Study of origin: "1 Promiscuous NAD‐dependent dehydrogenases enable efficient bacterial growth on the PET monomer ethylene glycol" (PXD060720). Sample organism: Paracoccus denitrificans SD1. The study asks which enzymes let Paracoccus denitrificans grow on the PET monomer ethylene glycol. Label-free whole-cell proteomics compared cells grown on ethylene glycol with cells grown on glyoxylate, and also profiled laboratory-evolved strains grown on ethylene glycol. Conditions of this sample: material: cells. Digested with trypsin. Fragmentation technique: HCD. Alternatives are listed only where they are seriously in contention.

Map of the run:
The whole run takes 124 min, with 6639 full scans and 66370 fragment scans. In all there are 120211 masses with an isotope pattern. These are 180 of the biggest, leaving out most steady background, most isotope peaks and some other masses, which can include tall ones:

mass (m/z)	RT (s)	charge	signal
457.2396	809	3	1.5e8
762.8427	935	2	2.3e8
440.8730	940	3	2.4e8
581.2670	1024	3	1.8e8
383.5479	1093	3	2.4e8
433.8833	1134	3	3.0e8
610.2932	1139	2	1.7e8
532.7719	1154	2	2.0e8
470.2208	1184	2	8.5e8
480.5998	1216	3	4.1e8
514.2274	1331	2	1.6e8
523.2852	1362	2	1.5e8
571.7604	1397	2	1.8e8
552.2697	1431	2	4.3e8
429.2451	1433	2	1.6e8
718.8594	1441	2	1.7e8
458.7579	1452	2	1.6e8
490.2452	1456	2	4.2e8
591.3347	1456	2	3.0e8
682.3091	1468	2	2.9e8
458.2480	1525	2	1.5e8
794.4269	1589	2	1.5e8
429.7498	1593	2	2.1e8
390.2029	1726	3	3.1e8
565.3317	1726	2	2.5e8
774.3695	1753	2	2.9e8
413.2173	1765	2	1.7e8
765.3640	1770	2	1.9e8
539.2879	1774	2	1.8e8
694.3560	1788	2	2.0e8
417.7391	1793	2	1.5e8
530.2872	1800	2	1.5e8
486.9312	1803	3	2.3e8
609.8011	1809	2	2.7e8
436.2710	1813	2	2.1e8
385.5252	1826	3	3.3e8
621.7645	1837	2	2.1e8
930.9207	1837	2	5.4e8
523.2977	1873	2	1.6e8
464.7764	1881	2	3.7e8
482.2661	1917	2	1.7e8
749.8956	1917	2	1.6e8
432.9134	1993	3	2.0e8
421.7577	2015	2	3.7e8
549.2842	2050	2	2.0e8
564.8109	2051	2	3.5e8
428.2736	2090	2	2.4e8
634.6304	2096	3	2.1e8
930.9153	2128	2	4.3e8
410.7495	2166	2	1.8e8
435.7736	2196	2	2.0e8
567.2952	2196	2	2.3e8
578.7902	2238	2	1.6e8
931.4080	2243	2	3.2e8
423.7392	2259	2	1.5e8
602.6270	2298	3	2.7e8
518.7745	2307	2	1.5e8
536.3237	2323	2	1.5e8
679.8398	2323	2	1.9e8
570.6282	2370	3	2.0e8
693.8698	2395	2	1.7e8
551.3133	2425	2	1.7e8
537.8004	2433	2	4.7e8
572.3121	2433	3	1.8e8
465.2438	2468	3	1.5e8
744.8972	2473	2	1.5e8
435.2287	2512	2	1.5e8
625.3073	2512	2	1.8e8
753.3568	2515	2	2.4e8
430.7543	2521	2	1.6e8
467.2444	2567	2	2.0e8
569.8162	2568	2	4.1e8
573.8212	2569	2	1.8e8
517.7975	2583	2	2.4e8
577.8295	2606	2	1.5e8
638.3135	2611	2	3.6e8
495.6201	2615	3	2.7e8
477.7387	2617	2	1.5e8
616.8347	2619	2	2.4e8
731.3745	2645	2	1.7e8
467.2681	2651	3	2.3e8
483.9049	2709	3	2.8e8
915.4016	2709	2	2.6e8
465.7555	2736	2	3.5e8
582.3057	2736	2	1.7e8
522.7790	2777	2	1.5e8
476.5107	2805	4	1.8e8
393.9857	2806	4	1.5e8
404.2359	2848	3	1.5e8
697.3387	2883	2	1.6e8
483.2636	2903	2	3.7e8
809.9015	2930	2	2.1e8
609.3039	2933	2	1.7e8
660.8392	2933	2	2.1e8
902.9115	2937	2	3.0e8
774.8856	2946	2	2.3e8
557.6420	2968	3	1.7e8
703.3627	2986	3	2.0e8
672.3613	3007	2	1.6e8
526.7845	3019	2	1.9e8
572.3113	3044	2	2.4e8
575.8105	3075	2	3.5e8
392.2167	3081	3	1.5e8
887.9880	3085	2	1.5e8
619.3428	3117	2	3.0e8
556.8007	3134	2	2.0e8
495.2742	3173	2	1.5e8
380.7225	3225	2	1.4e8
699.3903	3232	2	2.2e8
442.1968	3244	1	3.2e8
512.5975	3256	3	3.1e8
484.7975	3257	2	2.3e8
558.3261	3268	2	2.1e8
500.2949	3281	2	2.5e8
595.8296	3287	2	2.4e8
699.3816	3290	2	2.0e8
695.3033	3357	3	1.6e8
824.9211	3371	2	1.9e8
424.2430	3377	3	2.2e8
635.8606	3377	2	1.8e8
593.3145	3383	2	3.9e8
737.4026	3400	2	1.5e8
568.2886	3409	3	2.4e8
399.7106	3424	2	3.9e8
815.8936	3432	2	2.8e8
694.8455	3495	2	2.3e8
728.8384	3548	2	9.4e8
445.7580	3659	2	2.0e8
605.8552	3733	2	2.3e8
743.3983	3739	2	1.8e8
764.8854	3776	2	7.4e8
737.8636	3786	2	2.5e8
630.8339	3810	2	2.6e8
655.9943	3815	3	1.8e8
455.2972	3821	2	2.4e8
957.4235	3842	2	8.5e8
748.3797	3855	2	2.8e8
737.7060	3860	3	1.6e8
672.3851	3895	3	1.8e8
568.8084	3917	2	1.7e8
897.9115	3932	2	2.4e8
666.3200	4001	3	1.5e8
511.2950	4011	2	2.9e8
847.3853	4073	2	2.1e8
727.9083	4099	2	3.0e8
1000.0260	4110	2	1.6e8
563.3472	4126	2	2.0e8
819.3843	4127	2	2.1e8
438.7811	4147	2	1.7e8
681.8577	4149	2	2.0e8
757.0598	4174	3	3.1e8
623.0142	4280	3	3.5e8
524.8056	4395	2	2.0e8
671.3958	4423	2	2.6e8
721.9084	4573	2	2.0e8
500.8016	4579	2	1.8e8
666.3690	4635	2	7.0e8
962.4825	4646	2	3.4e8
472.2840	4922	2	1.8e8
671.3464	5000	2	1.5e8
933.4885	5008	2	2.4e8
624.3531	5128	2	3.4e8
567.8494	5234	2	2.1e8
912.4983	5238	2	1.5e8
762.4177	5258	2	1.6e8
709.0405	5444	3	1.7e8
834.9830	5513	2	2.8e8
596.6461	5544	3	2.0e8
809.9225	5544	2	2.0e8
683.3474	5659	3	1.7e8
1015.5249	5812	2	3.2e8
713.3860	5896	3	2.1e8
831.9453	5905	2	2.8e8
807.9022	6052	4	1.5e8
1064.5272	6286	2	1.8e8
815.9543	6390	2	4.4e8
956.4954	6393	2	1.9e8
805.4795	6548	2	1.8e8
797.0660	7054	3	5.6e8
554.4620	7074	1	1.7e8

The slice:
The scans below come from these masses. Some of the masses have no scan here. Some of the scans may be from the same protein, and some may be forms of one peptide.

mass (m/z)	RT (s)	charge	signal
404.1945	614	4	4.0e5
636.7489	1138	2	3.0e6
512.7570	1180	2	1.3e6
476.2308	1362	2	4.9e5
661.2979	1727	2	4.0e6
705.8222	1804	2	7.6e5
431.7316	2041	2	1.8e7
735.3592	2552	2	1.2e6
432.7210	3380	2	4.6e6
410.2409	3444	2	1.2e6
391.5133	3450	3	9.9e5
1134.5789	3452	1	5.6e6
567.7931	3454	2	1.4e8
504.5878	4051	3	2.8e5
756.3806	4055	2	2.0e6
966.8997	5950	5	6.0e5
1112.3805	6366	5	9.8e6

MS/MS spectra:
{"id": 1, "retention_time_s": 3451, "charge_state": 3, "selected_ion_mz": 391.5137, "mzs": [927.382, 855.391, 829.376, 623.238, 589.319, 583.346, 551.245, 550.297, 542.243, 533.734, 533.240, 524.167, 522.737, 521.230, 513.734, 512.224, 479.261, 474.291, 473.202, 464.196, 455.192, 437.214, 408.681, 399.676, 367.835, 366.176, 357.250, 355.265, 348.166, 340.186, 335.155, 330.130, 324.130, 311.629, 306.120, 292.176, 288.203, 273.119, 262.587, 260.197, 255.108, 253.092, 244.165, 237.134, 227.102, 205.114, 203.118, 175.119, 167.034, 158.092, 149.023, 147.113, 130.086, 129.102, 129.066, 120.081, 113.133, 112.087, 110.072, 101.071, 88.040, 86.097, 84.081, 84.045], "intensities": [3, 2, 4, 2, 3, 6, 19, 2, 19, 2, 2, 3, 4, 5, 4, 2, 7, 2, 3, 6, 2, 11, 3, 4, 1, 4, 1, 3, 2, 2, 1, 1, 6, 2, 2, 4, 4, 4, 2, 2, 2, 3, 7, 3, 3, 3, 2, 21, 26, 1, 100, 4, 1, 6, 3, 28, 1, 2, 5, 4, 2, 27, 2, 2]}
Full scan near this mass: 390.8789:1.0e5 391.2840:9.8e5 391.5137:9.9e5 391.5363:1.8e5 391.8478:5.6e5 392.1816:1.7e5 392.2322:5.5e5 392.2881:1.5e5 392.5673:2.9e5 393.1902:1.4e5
Best candidate: AGVEEVIFDR, carrying a calcium ion in place of two protons (+37.947 Da) at an undetermined site
ID confidence: strong, 90%
Assigned peaks:
84.05: E-H2O immonium
86.10: L/I immonium
88.04: D immonium
101.07: a2
112.09: R-NH3 immonium
120.08: F immonium
129.07: b2
158.09: y1-NH3
175.12: y1
273.12: y2-NH3
367.84: y9^3+
399.68: y6-H2O^2+
408.68: y6^2+
437.21: y3
464.20: y7-H2O^2+
473.20: y7^2+
513.73: y8-H2O^2+
522.74: y8^2+
524.17: b5
542.24: y9-H2O^2+
550.30: y4
551.25: y9^2+
623.24: b6
927.38: y7-H2O

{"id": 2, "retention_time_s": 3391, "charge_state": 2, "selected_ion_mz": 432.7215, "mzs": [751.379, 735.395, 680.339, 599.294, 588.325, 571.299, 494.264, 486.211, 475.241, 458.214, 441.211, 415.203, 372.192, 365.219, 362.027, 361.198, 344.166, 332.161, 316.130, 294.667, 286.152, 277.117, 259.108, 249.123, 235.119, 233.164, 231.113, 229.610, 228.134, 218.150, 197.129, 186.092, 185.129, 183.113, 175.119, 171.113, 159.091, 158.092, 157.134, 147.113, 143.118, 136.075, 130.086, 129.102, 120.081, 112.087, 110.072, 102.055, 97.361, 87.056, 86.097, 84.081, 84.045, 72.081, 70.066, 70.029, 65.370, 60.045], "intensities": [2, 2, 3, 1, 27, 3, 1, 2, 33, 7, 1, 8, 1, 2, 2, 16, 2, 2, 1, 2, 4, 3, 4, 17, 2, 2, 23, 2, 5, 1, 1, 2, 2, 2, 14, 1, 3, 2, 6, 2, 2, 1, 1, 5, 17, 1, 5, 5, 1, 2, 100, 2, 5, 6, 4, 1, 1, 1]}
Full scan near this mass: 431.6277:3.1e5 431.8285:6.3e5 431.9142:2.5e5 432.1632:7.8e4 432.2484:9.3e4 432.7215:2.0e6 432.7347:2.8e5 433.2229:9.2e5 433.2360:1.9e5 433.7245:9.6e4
Best candidate: none found

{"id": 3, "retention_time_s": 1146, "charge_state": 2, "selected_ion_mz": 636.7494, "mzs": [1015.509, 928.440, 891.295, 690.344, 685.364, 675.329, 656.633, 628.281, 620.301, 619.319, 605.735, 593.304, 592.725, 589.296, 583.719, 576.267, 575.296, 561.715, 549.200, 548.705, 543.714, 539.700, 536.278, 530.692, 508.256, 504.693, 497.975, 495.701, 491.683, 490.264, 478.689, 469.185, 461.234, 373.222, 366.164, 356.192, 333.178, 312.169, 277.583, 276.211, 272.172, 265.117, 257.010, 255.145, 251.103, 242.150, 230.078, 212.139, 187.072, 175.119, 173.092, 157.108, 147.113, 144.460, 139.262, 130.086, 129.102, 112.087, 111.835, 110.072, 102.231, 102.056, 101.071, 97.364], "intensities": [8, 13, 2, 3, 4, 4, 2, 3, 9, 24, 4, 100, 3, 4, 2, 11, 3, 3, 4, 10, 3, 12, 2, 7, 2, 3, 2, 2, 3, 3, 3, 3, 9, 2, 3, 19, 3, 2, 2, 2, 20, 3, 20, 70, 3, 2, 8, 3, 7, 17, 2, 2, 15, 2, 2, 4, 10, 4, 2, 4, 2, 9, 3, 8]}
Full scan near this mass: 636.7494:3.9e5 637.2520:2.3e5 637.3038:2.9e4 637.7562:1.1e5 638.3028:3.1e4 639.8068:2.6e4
Best candidate: unassigned

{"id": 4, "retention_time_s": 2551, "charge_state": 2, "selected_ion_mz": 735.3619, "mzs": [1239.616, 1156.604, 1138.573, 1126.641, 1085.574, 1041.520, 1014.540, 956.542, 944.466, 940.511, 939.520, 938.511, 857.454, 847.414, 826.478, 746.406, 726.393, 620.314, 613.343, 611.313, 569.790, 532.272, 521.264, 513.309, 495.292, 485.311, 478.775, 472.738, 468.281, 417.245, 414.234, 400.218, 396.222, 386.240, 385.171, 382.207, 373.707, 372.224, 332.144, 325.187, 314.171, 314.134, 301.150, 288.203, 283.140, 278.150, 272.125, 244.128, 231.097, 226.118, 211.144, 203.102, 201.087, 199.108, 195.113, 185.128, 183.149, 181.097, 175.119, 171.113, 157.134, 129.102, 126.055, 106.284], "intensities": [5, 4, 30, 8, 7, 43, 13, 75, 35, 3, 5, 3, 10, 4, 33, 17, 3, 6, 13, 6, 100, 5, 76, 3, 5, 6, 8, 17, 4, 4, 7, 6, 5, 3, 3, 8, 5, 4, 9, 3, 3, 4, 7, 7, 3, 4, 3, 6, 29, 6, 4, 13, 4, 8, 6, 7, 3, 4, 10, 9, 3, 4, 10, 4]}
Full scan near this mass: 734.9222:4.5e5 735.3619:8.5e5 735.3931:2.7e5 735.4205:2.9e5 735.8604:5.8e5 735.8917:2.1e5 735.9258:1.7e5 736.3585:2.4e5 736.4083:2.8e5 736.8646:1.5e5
Best candidate: TETPPPLSDDELR
ID confidence: very strong, 99%
Assigned peaks:
171.11: internal TP-CO
175.12: y1
181.10: internal TP-H2O
183.15: internal PL-CO
195.11: internal PP
199.11: internal TP
203.10: a2
211.14: internal PL
231.10: b2
288.20: y2
314.13: b3-H2O
332.14: b3
400.22: y3-NH3
417.25: y3
472.74: y8^2+
521.26: y9^2+
532.27: y4
569.79: y10^2+
611.31: y11-H2O^2+
620.31: y11^2+
847.41: y7
944.47: y8
1041.52: y9
1138.57: y10
1239.62: y11
Probably mixed in: LAEAAGMPVTSAPVR (2+, m/z 735.39): b2 185.13, b3 314.17, y8 826.48, y10 1014.54, y11 1085.57

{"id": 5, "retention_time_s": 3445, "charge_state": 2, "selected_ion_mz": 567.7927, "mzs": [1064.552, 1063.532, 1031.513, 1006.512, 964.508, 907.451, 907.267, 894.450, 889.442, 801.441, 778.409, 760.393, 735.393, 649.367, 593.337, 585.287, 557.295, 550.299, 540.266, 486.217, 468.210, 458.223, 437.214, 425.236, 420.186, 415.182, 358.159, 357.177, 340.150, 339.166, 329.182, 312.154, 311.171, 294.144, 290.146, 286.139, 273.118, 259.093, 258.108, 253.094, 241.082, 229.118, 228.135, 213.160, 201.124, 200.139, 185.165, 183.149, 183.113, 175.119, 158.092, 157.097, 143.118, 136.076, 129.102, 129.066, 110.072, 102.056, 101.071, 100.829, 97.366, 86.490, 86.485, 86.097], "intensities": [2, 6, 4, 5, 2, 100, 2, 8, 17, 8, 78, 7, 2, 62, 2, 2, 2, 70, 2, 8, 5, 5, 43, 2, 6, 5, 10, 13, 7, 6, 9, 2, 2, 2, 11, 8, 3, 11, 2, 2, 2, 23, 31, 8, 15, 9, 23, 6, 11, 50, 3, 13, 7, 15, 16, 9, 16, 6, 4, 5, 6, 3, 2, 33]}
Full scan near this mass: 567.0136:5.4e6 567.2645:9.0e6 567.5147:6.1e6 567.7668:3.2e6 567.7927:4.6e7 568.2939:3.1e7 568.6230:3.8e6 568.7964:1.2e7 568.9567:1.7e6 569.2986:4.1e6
Relative to scan 1, this peptide measures about 37.95 Da lighter. Recurring here: that scan's b2, y1, y3 and y4. Shifted by that mass: that scan's b5 to 486.22, b6 to 585.29.
Best candidate: AGVEEVIFDR
ID confidence: very strong, 99%
Assigned peaks:
86.10: L/I immonium
101.07: a2
102.06: E immonium
129.07: b2
129.10: internal GV-CO
157.10: internal GV
158.09: y1-NH3
175.12: y1
185.17: internal VI-CO
200.14: a3
201.12: internal VE-CO
213.16: internal VI
228.14: b3
229.12: internal VE
241.08: internal EE-H2O
259.09: internal EE
273.12: y2-NH3
286.14: internal GVE
290.15: y2
329.18: a4
339.17: b4-H2O
340.15: internal VEE-H2O
357.18: b4
358.16: internal VEE
415.18: internal GVEE
420.19: y3-NH3
437.21: y3
458.22: a5
468.21: b5-H2O
486.22: b5
550.30: y4
557.30: a6
585.29: b6
649.37: y5
760.39: y6-H2O
778.41: y6
889.44: y7-H2O
907.45: y7
1006.51: y8
1063.53: y9

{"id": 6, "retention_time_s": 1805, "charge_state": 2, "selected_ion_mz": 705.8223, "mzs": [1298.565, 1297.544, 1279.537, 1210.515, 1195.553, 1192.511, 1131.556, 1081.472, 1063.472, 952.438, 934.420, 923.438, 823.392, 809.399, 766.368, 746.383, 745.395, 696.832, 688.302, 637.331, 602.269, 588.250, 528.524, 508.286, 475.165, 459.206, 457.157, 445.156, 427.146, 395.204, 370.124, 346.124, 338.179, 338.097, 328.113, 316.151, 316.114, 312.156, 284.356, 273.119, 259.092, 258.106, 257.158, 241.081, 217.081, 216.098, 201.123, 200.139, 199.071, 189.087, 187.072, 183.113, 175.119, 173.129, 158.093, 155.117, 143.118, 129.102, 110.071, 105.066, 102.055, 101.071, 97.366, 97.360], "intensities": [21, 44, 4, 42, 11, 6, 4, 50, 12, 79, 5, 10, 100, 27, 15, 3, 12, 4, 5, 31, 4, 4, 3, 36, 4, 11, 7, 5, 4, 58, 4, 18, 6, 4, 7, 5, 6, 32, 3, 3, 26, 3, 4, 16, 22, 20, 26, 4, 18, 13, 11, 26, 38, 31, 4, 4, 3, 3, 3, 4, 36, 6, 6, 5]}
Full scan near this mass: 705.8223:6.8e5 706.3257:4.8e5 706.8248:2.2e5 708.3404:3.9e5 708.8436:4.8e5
Best candidate: LSEEEGEEIGYR
ID confidence: very strong, 99%
Assigned peaks:
102.06: E immonium
158.09: y1-NH3
173.13: a2
175.12: y1
183.11: b2-H2O
187.07: internal EG
189.09: internal SE-CO
199.07: internal SE-H2O
201.12: b2
217.08: internal SE
241.08: internal EE-H2O
259.09: internal EE
312.16: b3-H2O
316.11: internal EEG
328.11: internal SEE-H2O
338.18: y2
346.12: internal SEE
395.20: y3
445.16: internal EEEG
459.21: b4
475.17: internal SEEE
508.29: y4
588.25: b5
637.33: y5
766.37: y6
823.39: y7
934.42: y8-H2O
952.44: y8
1063.47: y9-H2O
1081.47: y9
1192.51: y10-H2O
1210.52: y10
1279.54: y11-H2O
1297.54: y11

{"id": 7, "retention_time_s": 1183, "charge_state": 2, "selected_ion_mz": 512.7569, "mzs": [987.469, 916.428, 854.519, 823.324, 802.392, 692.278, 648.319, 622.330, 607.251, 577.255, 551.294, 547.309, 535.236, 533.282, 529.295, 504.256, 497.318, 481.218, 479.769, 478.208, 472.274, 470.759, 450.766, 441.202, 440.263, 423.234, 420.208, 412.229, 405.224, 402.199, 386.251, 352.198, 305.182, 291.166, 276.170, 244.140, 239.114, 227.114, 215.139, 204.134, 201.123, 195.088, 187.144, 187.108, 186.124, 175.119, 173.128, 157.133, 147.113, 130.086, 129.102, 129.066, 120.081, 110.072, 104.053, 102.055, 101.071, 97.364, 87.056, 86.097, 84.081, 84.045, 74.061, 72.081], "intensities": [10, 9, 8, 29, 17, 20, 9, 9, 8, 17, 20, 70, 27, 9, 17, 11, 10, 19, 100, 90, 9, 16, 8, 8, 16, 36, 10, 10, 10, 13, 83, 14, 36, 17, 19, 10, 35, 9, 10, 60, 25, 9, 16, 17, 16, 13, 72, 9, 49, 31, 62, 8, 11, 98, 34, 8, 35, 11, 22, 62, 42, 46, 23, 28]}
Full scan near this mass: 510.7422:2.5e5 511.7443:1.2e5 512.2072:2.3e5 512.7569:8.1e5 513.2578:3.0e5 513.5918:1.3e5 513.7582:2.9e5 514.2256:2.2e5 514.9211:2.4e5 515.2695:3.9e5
Best candidate: TEHQPDIGK
ID confidence: strong, 90%
Assigned peaks:
74.06: a1
84.05: E-H2O immonium
84.08: K-NH3 immonium
86.10: L/I immonium
101.07: Q immonium
102.06: E immonium
110.07: H immonium
129.10: y1-H2O
130.09: y1-NH3
147.11: y1
186.12: y2-H2O
187.11: y2-NH3
204.13: y2
478.21: b4-H2O
529.30: y5

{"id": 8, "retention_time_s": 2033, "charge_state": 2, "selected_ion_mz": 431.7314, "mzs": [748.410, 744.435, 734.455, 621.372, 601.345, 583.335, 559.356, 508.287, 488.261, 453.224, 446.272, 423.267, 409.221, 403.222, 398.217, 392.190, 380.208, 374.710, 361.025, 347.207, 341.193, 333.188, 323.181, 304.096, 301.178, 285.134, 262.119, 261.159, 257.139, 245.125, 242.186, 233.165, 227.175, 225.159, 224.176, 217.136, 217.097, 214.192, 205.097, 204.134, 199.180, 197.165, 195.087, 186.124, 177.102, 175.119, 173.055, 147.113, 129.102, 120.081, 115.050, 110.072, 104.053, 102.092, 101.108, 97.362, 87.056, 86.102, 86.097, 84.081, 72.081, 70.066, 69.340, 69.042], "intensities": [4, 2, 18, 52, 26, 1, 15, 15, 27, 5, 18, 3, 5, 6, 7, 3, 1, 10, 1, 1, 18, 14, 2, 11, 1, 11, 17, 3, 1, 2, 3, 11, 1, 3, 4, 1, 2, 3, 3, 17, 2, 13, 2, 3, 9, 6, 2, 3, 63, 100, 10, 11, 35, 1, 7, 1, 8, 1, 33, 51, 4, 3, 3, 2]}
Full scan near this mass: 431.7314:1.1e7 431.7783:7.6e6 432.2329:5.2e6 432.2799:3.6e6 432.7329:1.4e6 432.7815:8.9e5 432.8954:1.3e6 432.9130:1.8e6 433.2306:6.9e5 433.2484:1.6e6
Best candidate: GGFLFHGK
ID confidence: very strong, 99%
Assigned peaks:
84.08: K-NH3 immonium
86.10: L/I immonium
87.06: a2
101.11: K immonium
110.07: H immonium
115.05: b2
120.08: F immonium
129.10: y1-H2O
147.11: y1
177.10: internal GF-CO
186.12: y2-H2O
195.09: internal HG
204.13: y2
205.10: internal GF
233.17: internal FL-CO
257.14: internal FH-CO
261.16: internal FL
262.12: b3
285.13: internal FH
301.18: y5^2+
323.18: y3-H2O
341.19: y3
374.71: y6^2+
398.22: internal LFH
403.22: y7^2+
488.26: y4
601.35: y5
748.41: y6
Probably mixed in: KIIVFSR (2+, m/z 431.78): y1 175.12, b2 242.19, y3 409.22, y4 508.29, y5 621.37, y6 734.46

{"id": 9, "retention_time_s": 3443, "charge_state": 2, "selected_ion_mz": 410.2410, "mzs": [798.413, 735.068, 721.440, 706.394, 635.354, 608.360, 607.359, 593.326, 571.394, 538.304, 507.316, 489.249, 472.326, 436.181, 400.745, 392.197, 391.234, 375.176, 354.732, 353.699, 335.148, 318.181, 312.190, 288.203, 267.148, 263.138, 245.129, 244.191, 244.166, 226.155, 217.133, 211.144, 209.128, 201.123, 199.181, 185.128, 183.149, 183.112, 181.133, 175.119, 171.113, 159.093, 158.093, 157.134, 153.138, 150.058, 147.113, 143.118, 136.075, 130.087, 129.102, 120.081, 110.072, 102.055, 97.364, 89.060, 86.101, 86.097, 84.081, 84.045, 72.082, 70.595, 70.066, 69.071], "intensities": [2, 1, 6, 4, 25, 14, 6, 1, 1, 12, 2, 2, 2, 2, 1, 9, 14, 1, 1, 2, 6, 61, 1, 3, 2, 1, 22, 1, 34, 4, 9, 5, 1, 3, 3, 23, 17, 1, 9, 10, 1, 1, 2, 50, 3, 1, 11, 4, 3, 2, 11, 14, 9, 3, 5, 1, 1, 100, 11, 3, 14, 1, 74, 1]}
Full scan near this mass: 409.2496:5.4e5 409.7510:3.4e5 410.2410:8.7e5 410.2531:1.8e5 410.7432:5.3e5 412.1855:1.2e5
Best candidate: LAPFFPK
ID confidence: very strong, 99%
Assigned peaks:
70.07: P immonium
84.08: K-NH3 immonium
86.10: L/I immonium
120.08: F immonium
129.10: y1-H2O
130.09: y1-NH3
147.11: y1
157.13: a2
185.13: b2
217.13: internal PF-CO
226.16: y2-H2O
244.17: y2
245.13: internal PF
318.18: y5^2+
353.70: y6^2+
391.23: y3
392.20: internal PFF
489.25: internal PFFP
538.30: y4
635.35: y5
706.39: y6

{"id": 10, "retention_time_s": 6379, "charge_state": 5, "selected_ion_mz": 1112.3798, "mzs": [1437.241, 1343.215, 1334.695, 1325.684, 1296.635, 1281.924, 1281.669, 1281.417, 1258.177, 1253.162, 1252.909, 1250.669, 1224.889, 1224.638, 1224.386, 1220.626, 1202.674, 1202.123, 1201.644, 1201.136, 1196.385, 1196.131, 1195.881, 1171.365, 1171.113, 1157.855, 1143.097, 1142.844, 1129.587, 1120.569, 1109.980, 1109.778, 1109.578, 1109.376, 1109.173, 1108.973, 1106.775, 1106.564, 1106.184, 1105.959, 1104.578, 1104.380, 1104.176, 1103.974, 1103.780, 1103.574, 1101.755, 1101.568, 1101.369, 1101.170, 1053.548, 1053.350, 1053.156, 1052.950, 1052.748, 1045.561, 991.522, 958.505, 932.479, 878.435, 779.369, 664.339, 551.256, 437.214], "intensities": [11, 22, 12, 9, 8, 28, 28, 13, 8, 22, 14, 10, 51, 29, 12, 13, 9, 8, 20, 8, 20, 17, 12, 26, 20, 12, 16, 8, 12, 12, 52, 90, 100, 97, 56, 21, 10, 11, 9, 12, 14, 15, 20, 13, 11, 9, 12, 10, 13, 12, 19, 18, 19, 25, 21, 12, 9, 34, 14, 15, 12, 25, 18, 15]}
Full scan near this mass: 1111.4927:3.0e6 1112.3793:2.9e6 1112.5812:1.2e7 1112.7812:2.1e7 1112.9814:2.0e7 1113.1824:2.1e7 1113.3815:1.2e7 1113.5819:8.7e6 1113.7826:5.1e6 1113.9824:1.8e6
Best candidate: unknown

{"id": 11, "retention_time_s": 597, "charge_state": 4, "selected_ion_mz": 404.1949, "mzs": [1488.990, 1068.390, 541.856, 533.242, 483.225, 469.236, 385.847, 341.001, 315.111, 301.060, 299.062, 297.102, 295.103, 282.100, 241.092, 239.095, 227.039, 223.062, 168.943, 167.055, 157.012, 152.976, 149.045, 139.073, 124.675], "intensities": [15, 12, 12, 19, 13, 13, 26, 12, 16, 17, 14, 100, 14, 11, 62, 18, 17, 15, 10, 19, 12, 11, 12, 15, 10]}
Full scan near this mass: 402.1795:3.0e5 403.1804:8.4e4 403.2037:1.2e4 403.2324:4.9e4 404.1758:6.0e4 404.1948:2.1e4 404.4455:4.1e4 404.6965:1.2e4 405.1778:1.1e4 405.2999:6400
Best candidate: unknown

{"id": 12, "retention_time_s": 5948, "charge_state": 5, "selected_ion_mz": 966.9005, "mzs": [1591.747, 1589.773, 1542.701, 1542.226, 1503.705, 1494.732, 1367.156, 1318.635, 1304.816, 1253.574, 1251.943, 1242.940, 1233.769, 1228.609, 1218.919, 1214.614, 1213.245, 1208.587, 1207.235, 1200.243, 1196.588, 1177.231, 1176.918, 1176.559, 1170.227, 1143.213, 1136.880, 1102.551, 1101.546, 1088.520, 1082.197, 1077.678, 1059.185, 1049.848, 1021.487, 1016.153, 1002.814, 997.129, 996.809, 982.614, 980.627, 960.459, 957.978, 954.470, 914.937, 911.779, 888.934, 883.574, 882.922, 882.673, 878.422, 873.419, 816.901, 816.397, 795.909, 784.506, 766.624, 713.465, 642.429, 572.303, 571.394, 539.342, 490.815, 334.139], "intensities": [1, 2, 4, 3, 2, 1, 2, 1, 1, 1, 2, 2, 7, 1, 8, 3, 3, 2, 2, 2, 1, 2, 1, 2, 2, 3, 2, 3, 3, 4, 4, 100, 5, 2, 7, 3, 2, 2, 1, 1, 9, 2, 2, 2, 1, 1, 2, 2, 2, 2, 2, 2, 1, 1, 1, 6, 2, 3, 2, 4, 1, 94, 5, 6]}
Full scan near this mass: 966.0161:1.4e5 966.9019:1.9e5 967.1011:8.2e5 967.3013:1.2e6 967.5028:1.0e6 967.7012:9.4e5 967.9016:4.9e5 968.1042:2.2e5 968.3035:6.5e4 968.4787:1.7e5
Best candidate: no peptide assigned

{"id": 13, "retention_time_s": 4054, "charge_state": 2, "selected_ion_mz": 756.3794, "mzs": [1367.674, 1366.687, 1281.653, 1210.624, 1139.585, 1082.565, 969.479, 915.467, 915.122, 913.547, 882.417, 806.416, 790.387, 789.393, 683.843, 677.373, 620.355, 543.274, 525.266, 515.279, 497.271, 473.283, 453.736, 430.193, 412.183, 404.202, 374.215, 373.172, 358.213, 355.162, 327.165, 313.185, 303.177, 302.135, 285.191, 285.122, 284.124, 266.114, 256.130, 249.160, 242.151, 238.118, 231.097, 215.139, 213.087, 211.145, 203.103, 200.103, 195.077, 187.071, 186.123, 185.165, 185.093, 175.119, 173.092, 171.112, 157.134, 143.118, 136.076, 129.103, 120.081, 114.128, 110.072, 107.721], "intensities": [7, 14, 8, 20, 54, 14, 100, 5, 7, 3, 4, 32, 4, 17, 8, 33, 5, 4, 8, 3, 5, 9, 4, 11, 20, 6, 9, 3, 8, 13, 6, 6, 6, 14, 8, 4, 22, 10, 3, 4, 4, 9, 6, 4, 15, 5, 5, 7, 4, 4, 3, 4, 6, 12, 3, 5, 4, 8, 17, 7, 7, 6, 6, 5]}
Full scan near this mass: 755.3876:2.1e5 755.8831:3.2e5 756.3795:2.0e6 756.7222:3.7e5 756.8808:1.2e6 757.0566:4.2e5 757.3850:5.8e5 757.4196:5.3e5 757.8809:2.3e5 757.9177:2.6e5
Best candidate: ETAAGIYEGFVAGAR
ID confidence: very strong, 99%
Assigned peaks:
120.08: F immonium
136.08: Y immonium
143.12: internal GI-CO
171.11: internal GI
173.09: internal TA
175.12: y1
187.07: internal EG
200.10: internal AAG
203.10: a2
213.09: b2-H2O
231.10: b2
242.15: internal AGI
284.12: b3-H2O
302.14: b3
303.18: y3
313.19: internal AAGI
355.16: b4-H2O
373.17: b4
374.22: y4
412.18: b5-H2O
430.19: b5
473.28: y5
515.28: a6
525.27: b6-H2O
543.27: b6
620.36: y6
677.37: y7
789.39: y8-NH3
806.42: y8
969.48: y9
1082.57: y10
1139.59: y11
1210.62: y12
1281.65: y13

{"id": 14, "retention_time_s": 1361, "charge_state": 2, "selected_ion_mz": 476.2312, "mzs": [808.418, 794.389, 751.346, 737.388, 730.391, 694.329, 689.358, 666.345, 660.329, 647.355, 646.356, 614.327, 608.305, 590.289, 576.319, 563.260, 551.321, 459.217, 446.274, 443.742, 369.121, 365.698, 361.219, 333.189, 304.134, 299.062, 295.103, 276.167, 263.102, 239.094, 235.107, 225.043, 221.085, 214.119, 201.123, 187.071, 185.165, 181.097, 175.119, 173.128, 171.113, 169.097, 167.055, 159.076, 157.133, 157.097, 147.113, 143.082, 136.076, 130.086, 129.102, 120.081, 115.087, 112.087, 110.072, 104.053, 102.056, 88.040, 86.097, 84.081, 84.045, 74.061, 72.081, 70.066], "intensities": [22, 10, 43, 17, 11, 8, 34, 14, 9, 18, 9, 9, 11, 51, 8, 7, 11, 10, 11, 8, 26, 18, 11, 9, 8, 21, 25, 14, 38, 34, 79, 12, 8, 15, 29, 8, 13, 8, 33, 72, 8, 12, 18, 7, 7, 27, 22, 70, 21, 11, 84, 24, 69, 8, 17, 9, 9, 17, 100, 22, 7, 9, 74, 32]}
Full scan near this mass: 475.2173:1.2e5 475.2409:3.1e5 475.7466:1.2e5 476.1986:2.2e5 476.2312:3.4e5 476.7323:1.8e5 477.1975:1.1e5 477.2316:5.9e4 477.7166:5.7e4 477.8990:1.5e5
Best candidate: DFVNAETR
ID confidence: weak, 60%
Assigned peaks:
72.08: V immonium
74.06: T immonium
84.05: E-H2O immonium
88.04: a1
102.06: E immonium
112.09: R-NH3 immonium
120.08: F immonium
175.12: y1
235.11: a2
263.10: b2
276.17: y2
459.22: y4-NH3
590.29: y5
689.36: y6
Probably mixed in: GVM(+15.99)AELTGR (2+, m/z 475.24): b2 157.10, b3 304.13, y3 333.19, y4 446.27, y6 646.36

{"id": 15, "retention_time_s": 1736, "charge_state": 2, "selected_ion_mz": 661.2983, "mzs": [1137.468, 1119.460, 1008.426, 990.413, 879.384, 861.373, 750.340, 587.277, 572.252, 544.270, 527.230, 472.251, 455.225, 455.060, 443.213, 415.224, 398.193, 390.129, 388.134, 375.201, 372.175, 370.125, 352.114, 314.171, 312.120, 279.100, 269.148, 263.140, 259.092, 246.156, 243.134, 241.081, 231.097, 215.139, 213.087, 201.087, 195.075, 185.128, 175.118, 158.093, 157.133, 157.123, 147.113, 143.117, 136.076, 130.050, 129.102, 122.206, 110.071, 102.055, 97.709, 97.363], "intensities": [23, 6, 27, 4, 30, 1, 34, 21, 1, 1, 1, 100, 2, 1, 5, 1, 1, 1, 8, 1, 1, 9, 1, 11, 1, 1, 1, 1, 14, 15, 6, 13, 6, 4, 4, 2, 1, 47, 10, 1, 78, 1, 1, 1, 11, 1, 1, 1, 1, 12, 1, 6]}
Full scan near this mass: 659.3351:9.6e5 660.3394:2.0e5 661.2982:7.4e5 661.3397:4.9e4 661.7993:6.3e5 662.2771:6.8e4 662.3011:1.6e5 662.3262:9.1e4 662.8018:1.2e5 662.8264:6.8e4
Best candidate: ALEEEYDPEAR
ID confidence: very strong, 99%
Assigned peaks:
102.06: E immonium
136.08: Y immonium
157.13: a2
158.09: y1-NH3
175.12: y1
185.13: b2
201.09: internal EA
213.09: internal DP
215.14: internal LE-CO
231.10: internal EE-CO
241.08: internal EE-H2O
243.13: internal LE
246.16: y2
259.09: internal EE
314.17: b3
370.13: internal EEE-H2O
372.18: internal LEE
375.20: y3
388.13: internal EEE
443.21: b4
455.23: y4-NH3
472.25: y4
572.25: b5
587.28: y5
750.34: y6
861.37: y7-H2O
879.38: y7
990.41: y8-H2O
1008.43: y8
1119.46: y9-H2O
1137.47: y9

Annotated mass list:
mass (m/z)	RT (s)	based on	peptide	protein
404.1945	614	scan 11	unknown	-
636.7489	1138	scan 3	unknown	-
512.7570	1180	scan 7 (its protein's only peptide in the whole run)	TEHQPDIGK	MarR family transcriptional regulator (A0A533IDY5) (rests on one peptide)
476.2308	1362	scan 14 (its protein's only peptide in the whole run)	DFVNAETR (uncertain)	Formate dehydrogenase (Quinone-dependent) catalytic subunit (A1B5X0), if the peptide is right (rests on one peptide)
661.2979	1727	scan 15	ALEEEYDPEAR	TRAP transporter, 4TM/12TM fusion protein (A1AZT1)
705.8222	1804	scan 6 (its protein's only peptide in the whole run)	LSEEEGEEIGYR	Transcriptional regulator, LacI family (A1AZU1) (rests on one peptide)
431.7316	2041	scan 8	GGFLFHGK	rplR
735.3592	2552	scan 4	TETPPPLSDDELR	TRAP transporter, 4TM/12TM fusion protein (A1AZT1)
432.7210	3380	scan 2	unknown	-
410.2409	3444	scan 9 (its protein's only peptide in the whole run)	LAPFFPK	Transposase, IS5 family (A1B0S4) (rests on one peptide)
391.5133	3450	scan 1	AGVEEVIFDR + a calcium ion in place of two protons (+37.947 Da) (site open)	rplR
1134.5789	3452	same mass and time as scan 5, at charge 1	AGVEEVIFDR	rplR
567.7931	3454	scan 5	AGVEEVIFDR	rplR
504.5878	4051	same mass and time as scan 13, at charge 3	ETAAGIYEGFVAGAR	TRAP transporter, 4TM/12TM fusion protein (A1AZT1)
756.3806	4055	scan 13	ETAAGIYEGFVAGAR	TRAP transporter, 4TM/12TM fusion protein (A1AZT1)
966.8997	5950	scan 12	unknown	-
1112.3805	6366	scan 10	unknown	-

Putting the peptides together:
- Scans 1, 5 and 8: 2 peptides of Large ribosomal subunit protein uL18 (rplR, A1B043). These scans cover residues 87-104 of its 119 residues.
- Scans 4, 13 and 15: 3 peptides of TRAP transporter, 4TM/12TM fusion protein (Pden_0663, A1AZT1). These scans cover residues 2-25 and 419-433 of its 688 residues.